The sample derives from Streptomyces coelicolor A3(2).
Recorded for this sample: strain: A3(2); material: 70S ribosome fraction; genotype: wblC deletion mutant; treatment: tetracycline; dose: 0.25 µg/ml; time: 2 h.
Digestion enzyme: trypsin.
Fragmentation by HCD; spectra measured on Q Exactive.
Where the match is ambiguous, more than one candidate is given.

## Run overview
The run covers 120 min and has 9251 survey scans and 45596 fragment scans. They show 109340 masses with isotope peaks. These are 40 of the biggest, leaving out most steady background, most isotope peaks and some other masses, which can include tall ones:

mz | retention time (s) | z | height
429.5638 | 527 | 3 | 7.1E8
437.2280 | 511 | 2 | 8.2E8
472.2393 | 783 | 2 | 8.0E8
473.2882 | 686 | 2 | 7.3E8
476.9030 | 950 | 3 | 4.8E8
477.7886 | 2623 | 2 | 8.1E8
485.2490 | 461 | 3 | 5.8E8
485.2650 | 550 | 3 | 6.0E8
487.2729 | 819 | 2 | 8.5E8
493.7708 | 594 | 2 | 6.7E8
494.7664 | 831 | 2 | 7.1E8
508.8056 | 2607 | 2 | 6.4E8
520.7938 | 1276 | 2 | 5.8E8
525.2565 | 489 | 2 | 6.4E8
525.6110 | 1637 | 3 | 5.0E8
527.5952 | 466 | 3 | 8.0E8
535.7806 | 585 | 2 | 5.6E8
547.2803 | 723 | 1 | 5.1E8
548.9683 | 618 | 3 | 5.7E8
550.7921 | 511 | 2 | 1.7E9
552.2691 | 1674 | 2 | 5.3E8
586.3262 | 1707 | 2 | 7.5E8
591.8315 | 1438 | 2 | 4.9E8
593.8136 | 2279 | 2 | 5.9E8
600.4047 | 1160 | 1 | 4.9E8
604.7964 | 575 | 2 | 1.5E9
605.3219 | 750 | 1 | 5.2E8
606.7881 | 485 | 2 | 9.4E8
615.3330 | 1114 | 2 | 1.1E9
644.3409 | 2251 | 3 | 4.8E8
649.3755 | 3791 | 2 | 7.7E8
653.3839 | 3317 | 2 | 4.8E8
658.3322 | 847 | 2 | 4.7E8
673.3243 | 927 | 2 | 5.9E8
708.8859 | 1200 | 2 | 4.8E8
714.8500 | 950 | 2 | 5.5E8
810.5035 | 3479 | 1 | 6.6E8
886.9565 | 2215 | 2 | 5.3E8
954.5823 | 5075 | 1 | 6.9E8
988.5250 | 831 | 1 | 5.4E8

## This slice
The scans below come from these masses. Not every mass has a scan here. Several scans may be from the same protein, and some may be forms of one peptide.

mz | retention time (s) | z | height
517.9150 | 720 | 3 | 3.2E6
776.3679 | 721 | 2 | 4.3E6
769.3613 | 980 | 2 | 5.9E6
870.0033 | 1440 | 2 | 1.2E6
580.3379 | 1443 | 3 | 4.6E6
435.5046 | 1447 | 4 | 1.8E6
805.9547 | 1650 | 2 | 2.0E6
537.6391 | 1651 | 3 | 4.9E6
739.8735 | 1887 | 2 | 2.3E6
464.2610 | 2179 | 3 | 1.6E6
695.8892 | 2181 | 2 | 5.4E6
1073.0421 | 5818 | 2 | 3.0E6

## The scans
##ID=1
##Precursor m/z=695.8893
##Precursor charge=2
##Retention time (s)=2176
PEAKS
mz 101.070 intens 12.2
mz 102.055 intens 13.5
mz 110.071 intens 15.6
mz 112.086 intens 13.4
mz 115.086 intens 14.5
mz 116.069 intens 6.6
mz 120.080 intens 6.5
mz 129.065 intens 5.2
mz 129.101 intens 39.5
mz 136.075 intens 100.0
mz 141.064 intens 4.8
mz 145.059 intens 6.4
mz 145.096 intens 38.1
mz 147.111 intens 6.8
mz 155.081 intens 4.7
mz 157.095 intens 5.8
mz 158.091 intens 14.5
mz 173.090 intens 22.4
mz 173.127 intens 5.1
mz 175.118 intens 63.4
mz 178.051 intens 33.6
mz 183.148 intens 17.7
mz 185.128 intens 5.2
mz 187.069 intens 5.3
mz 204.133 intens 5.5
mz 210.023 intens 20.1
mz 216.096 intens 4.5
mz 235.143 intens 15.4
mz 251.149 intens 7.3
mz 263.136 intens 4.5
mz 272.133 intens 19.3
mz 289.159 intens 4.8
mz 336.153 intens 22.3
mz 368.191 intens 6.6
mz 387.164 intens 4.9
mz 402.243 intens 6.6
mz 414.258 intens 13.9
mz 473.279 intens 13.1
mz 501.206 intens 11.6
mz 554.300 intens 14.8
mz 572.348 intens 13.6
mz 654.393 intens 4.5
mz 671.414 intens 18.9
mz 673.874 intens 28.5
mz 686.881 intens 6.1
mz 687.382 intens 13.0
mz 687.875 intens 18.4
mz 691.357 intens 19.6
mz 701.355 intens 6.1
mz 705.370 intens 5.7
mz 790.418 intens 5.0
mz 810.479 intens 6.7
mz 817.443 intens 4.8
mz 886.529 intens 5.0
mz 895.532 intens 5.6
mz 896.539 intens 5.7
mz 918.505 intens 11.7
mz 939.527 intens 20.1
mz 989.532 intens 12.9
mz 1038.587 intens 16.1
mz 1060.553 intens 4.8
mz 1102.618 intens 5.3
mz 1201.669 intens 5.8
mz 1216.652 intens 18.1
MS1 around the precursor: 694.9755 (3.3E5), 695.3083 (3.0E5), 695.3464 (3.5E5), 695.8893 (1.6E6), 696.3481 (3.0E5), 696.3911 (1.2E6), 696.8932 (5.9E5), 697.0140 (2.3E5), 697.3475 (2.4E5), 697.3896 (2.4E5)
Proposed peptides:
1) TAYVERVVAINR [near certain]
Matched peaks: 175.118 y_1; 289.159 y_2; 402.243 y_3; 473.279 y_4; 572.348 y_5; 671.414 y_6; 414.258 y_7^2; 173.090 b_2; 336.153 b_3; 918.505 b_8; 989.532 b_9; 1102.618 b_10; 1216.652 b_11; 158.091 y_1-17; 272.133 y_2-17; 654.393 y_6-17; 939.527 y_8-17; 1038.587 y_9-17; 1201.669 y_10-17; 155.081 b_2-18; 145.096 a_2; 686.881 parent-18^2; 185.128 internal AI; 235.143 internal YV-28; 263.136 internal YV; 102.055 immonium E; 112.086 immonium R-17; 136.075 immonium Y

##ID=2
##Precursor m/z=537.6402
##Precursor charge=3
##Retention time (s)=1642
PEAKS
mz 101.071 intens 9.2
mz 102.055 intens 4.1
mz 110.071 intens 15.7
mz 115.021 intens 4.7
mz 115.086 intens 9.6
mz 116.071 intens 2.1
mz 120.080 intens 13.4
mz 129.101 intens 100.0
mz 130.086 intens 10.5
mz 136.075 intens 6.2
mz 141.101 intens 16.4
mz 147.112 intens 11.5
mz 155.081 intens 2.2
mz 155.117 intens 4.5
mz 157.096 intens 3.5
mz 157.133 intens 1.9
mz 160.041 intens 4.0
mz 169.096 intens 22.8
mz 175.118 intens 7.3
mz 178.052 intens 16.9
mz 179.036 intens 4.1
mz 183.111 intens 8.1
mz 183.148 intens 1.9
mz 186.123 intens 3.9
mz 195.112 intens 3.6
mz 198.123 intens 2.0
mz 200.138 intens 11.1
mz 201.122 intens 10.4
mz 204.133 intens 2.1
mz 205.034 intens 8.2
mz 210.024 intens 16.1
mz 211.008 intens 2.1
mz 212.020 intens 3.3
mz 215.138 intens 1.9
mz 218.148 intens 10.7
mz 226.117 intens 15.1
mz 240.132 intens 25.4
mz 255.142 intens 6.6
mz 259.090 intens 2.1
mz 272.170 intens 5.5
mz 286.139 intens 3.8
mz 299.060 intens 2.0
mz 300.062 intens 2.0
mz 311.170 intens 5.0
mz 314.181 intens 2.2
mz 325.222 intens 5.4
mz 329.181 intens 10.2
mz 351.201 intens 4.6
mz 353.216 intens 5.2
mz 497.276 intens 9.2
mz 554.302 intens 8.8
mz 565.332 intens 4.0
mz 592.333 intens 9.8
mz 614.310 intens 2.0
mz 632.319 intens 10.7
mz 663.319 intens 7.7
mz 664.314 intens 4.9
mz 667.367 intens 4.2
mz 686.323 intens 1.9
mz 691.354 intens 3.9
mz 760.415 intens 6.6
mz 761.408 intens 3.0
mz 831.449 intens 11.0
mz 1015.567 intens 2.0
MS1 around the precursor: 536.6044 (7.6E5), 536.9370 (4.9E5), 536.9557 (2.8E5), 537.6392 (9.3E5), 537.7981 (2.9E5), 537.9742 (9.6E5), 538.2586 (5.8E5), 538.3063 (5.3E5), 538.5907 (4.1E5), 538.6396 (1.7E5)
Proposed peptides:
1) AKEVPAAIAKGVEEAK [near certain]
Matched peaks: 147.112 y_1; 218.148 y_2; 632.319 y_6; 760.415 y_7; 831.449 y_8; 1015.567 y_10; 592.333 y_12^2; 200.138 b_2; 329.181 b_3; 667.367 b_7; 129.101 y_1-18; 130.086 y_1-17; 201.122 y_2-17; 614.310 y_6-18; 183.111 b_2-17; 311.170 b_3-18; 240.132 internal PAA; 286.139 internal GVE; 353.216 internal PAAI; 102.055 immonium E

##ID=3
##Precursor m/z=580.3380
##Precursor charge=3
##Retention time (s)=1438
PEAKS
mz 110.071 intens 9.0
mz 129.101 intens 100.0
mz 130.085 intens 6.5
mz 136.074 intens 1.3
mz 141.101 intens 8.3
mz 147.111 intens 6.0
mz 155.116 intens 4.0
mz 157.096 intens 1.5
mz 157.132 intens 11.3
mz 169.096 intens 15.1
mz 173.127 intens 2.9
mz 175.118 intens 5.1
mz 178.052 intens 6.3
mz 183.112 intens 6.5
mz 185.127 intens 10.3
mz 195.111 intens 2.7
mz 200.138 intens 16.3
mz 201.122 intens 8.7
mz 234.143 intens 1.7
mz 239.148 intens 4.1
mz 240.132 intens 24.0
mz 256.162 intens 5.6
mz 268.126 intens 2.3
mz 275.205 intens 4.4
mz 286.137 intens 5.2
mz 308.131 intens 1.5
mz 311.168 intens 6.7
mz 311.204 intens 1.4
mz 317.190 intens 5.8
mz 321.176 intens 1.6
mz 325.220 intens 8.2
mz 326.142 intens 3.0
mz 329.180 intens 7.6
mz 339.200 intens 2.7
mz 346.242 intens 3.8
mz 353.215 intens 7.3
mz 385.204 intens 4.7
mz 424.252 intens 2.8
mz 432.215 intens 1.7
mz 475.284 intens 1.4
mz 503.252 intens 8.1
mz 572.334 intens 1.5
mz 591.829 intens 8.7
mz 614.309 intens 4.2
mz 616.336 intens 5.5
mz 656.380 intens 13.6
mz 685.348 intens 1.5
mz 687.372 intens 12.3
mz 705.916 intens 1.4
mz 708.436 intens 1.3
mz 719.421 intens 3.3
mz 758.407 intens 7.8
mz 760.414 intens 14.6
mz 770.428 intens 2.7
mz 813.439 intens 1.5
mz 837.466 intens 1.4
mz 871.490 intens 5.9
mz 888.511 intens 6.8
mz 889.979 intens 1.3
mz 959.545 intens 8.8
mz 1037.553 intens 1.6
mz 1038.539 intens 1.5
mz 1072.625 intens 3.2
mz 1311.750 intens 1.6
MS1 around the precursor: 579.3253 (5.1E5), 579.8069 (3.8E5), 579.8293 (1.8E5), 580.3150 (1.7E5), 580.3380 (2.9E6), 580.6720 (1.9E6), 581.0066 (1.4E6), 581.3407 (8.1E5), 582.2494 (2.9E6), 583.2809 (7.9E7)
Compared with scan 2, the neutral mass is about 128.09 Da heavier. The peaks in common include scan 2's b_2, b_3 and y_1. Moved by the same mass, divided by the ion's charge: scan 2's y_2 to 346.242 (y_3 here), y_6 to 760.414 (y_7 here), y_7 to 888.511 (y_8 here), y_8 to 959.545 (y_9 here), y_12^2 to 656.380 (y_13^2 here).
Proposed peptides:
1) AKEVPAAIAKGVEEAKK [near certain]
Matched peaks: 147.111 y_1; 275.205 y_2; 346.242 y_3; 475.284 y_4; 760.414 y_7; 888.511 y_8; 959.545 y_9; 1072.625 y_10; 572.334 y_11^2; 1311.750 y_13; 656.380 y_13^2; 705.916 y_14^2; 770.428 y_15^2; 200.138 b_2; 329.180 b_3; 129.101 y_1-18; 130.085 y_1-17; 871.490 y_8-17; 183.112 b_2-17; 311.168 b_3-18; 240.132 internal PAA; 256.162 internal AAI; 268.126 internal GVE-18; 286.137 internal GVE; 339.200 internal VPAA; 353.215 internal PAAI; 424.252 internal PAAIA

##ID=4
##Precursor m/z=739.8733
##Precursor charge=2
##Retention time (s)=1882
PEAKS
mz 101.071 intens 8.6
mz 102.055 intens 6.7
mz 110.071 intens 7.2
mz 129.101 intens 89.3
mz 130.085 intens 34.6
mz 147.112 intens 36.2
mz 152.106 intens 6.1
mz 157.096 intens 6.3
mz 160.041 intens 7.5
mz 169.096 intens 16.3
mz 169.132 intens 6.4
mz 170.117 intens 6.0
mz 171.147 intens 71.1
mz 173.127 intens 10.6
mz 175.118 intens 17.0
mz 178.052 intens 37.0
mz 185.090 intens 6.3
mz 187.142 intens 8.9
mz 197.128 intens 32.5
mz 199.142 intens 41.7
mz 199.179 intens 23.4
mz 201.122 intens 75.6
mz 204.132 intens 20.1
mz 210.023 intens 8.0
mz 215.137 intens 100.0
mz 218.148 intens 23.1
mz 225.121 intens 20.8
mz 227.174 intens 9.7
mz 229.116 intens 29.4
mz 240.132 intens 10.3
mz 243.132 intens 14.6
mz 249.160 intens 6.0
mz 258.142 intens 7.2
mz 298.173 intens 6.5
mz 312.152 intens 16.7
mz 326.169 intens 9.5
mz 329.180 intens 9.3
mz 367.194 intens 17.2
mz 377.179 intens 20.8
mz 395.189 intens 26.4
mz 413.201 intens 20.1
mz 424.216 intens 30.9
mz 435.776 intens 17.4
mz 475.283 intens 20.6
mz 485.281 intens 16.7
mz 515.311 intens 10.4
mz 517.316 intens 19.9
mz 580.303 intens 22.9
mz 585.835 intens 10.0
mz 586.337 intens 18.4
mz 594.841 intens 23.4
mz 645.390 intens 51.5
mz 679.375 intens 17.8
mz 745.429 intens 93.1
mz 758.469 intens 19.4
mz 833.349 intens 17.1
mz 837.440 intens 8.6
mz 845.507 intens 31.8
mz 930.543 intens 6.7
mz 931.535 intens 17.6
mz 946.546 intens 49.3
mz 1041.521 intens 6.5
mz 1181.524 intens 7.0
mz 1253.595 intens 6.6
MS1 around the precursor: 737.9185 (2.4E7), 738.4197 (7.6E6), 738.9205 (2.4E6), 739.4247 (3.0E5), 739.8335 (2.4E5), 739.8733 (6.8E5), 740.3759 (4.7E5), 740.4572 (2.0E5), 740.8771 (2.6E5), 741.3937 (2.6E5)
Proposed peptides:
1) VVVGDGDGTVGVGYGK [near certain]
Matched peaks: 147.112 y_1; 204.132 y_2; 367.194 y_3; 424.216 y_4; 580.303 y_6; 679.375 y_7; 837.440 y_9; 1181.524 y_13; 199.142 b_2; 129.101 y_1-18; 130.085 y_1-17; 171.147 a_2; 240.132 internal GTV-18; 258.142 internal GTV; 377.179 internal GVGY

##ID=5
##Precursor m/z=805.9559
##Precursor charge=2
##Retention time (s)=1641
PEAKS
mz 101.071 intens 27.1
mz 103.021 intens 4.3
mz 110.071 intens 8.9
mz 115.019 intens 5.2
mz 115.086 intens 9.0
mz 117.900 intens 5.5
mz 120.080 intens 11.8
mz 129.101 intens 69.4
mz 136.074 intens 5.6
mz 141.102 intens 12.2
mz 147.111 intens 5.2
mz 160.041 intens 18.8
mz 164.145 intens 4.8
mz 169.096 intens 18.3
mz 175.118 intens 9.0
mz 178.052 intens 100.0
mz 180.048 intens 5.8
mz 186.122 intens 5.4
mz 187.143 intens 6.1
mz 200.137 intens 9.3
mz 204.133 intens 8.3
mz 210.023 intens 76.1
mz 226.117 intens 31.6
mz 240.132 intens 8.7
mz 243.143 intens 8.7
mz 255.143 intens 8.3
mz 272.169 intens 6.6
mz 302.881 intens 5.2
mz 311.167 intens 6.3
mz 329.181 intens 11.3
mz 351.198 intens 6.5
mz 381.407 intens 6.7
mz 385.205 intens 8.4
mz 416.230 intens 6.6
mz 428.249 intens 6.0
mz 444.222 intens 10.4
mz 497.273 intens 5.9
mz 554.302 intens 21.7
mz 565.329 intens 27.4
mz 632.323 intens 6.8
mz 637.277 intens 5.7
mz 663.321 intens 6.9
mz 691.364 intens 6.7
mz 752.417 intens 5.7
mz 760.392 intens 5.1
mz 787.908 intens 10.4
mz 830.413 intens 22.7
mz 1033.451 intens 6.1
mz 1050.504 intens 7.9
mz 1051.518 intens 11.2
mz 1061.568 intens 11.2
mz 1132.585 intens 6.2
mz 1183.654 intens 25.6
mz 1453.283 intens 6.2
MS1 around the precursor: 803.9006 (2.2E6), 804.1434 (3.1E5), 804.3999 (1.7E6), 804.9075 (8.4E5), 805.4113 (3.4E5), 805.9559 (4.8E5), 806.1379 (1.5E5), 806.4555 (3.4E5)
Same neutral mass as scan 2, in a different charge state and at about the same time. Shared peaks include scan 2's b_2, b_3, y_1 and y_6.
Proposed peptides:
1) AKEVPAAIAKGVEEAK [very likely]
Matched peaks: 147.111 y_1; 632.323 y_6; 416.230 y_8^2; 1183.654 y_12; 200.137 b_2; 329.181 b_3; 428.249 b_4; 129.101 y_1-18; 311.167 b_3-18

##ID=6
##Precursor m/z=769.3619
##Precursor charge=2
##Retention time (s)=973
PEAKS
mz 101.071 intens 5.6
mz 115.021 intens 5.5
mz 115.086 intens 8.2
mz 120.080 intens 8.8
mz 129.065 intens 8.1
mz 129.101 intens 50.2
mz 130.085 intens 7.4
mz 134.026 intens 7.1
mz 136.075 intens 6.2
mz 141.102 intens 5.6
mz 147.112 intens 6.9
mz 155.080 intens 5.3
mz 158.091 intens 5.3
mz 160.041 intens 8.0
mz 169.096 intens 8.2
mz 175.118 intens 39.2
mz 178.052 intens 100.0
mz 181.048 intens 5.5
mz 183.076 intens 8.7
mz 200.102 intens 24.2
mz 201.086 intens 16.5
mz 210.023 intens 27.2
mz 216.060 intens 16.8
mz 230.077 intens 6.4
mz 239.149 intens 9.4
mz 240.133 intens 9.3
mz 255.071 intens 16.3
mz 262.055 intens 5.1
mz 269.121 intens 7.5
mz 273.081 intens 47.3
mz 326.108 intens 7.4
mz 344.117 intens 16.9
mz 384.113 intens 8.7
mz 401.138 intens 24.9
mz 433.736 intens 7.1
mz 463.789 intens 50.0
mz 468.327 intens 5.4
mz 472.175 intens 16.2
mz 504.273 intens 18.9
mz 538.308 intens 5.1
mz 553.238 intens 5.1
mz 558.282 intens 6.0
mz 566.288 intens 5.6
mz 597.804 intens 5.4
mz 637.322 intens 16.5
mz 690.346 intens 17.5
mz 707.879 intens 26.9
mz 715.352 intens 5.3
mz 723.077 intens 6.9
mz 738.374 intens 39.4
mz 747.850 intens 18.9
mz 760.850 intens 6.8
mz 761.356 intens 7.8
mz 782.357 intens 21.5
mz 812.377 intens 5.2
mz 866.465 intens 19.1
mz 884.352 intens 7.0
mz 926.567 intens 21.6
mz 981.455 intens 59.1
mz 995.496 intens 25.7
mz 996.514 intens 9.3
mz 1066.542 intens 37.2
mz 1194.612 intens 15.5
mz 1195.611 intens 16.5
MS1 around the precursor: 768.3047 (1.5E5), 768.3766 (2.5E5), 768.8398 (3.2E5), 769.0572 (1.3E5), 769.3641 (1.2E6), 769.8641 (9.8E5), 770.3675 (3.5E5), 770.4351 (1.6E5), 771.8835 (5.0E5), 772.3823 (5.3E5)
Proposed peptides:
1) [Carbamyl]-DGGAGAAEKTAYVER [very likely]
Matched peaks: 175.118 y_1; 566.288 y_4; 637.322 y_5; 738.374 y_6; 866.465 y_7; 433.736 y_7^2; 1066.542 y_9; 1194.612 y_11; 597.804 y_11^2; 690.346 y_14^2; 216.060 b_2; 273.081 b_3; 344.117 b_4; 401.138 b_5; 472.175 b_6; 158.091 y_1-17; 255.071 b_3-18; 326.108 b_4-18; 760.850 parent-17^2; 200.102 internal AGA; 136.075 immonium Y; 761.356 parent-17^2 isotope; 1195.611 y_11 isotope

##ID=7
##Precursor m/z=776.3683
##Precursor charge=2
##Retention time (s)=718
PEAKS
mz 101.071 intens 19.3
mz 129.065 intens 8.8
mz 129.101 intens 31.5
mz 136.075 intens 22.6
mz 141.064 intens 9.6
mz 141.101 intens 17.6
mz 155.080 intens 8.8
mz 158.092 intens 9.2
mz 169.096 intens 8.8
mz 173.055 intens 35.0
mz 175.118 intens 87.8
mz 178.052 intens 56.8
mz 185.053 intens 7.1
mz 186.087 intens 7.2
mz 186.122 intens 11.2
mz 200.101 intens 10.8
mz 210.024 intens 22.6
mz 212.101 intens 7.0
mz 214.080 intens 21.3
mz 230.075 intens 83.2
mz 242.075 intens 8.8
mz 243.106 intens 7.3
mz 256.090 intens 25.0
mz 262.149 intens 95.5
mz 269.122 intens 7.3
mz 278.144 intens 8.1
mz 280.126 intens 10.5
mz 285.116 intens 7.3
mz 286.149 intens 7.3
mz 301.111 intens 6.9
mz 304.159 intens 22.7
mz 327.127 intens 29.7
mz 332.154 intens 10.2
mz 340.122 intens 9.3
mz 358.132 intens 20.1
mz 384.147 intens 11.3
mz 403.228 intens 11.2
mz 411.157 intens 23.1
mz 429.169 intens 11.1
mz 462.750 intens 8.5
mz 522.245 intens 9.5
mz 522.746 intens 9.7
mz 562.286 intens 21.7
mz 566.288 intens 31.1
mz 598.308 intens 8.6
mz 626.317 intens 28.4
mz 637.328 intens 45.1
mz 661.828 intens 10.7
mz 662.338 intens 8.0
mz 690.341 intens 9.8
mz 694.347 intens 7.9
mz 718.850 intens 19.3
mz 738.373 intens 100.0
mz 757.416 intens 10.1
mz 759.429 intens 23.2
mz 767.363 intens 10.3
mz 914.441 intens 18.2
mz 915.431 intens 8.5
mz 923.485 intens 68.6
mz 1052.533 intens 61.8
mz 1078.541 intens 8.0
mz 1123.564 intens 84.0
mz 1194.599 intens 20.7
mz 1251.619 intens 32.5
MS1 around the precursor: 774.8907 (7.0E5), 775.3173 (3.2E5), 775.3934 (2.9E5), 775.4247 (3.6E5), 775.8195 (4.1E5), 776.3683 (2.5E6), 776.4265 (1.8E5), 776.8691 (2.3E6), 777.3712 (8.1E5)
Relative to scan 6, the neutral mass is about 14.01 Da heavier. The peaks in common include scan 6's y_1, y_4, y_5 and y_6. Moved by the same mass: scan 6's b_2 to 230.075 (b_3 here), b_4 to 358.132 (b_5 here).
Proposed peptides:
1) DGGAGAAEK[Carbamidomethyl]TAYVER [very likely]
Matched peaks: 175.118 y_1; 304.159 y_2; 403.228 y_3; 566.288 y_4; 637.328 y_5; 738.373 y_6; 923.485 y_7; 1052.533 y_8; 1123.564 y_9; 562.286 y_9^2; 1194.599 y_10; 1251.619 y_11; 626.317 y_11^2; 661.828 y_12^2; 690.341 y_13^2; 718.850 y_14^2; 173.055 b_2; 230.075 b_3; 301.111 b_4; 358.132 b_5; 429.169 b_6; 158.092 y_1-17; 286.149 y_2-18; 340.122 b_5-18; 411.157 b_6-18; 767.363 parent-18^2; 101.071 internal GA-28; 129.065 internal GA; 186.087 internal GGA; 200.101 internal AGA; 243.106 internal GGAG; 136.075 immonium Y

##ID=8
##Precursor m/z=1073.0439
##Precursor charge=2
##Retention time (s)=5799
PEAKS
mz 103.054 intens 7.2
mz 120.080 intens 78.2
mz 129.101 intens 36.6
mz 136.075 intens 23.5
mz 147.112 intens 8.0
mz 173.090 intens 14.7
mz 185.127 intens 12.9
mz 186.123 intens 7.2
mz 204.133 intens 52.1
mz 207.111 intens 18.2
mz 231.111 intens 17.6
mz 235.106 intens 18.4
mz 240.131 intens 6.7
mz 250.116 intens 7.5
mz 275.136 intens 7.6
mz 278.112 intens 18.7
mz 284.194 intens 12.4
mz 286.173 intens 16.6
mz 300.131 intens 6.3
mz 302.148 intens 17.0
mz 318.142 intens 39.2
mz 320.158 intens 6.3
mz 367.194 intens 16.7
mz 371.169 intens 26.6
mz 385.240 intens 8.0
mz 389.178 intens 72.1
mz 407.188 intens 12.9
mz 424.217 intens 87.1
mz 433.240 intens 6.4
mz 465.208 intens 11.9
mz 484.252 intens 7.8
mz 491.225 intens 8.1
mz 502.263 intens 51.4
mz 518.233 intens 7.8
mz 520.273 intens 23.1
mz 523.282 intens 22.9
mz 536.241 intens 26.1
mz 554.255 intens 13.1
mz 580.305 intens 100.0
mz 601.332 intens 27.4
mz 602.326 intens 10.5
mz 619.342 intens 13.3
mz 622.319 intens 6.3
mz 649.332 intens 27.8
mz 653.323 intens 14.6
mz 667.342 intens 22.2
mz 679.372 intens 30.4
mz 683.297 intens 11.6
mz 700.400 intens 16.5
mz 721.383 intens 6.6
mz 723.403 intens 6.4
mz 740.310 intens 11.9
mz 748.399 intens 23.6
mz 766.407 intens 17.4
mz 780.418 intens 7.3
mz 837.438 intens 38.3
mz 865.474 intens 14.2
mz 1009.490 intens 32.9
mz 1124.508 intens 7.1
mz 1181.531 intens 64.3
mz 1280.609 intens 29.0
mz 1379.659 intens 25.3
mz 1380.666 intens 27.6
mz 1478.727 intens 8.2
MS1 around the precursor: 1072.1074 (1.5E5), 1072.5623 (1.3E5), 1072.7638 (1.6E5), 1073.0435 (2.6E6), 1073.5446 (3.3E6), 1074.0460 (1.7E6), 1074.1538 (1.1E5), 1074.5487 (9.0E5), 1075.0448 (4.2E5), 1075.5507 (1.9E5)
Relative to scan 4, the neutral mass is about 666.34 Da heavier. The peaks in common include scan 4's y_1, y_2, y_3, y_4, y_6, y_7, y_9 and y_13. Shifted by that mass: scan 4's b_2 to 865.474 (b_8 here).
Proposed peptides:
1) FSFTALVVVGDGDGTVGVGYGK [near certain]
Matched peaks: 147.112 y_1; 204.133 y_2; 367.194 y_3; 424.217 y_4; 523.282 y_5; 580.305 y_6; 679.372 y_7; 780.418 y_8; 837.438 y_9; 1009.490 y_11; 1124.508 y_12; 1181.531 y_13; 1280.609 y_14; 1379.659 y_15; 1478.727 y_16; 235.106 b_2; 554.255 b_5; 667.342 b_6; 766.407 b_7; 865.474 b_8; 129.101 y_1-18; 186.123 y_2-18; 407.188 y_4-17; 465.208 b_4-18; 536.241 b_5-18; 649.332 b_6-18; 748.399 b_7-18; 207.111 a_2; 173.090 internal TA; 185.127 internal AL; 278.112 internal GYG; 284.194 internal ALV; 286.173 internal TAL; 302.148 internal FTA-18; 320.158 internal FTA; 385.240 internal TALV; 433.240 internal FTAL; 120.080 immonium F; 136.075 immonium Y; 1380.666 y_15 isotope

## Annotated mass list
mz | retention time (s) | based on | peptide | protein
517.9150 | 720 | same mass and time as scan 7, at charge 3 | DGGAGAAEK[Carbamidomethyl]TAYVER | rpsE
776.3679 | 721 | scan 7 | DGGAGAAEK[Carbamidomethyl]TAYVER | rpsE
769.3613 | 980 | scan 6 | [Carbamyl]-DGGAGAAEKTAYVER | rpsE
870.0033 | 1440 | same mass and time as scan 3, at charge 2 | AKEVPAAIAKGVEEAKK | rpsE
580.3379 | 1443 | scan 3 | AKEVPAAIAKGVEEAKK | rpsE
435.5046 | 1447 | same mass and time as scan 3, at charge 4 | AKEVPAAIAKGVEEAKK | rpsE
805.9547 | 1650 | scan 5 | AKEVPAAIAKGVEEAK | rpsE
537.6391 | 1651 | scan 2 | AKEVPAAIAKGVEEAK | rpsE
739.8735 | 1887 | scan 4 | VVVGDGDGTVGVGYGK | rpsE
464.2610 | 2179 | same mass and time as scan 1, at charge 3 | TAYVERVVAINR | rpsE
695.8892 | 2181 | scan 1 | TAYVERVVAINR | rpsE
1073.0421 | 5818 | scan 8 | FSFTALVVVGDGDGTVGVGYGK | rpsE

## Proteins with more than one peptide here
- Scans 1, 2, 3, 4, 5, 6, 7 and 8: 6 peptides of Small ribosomal subunit protein uS5 (rpsE, P46790). These scans cover residues 23-43 and 54-92 of its 201 residues.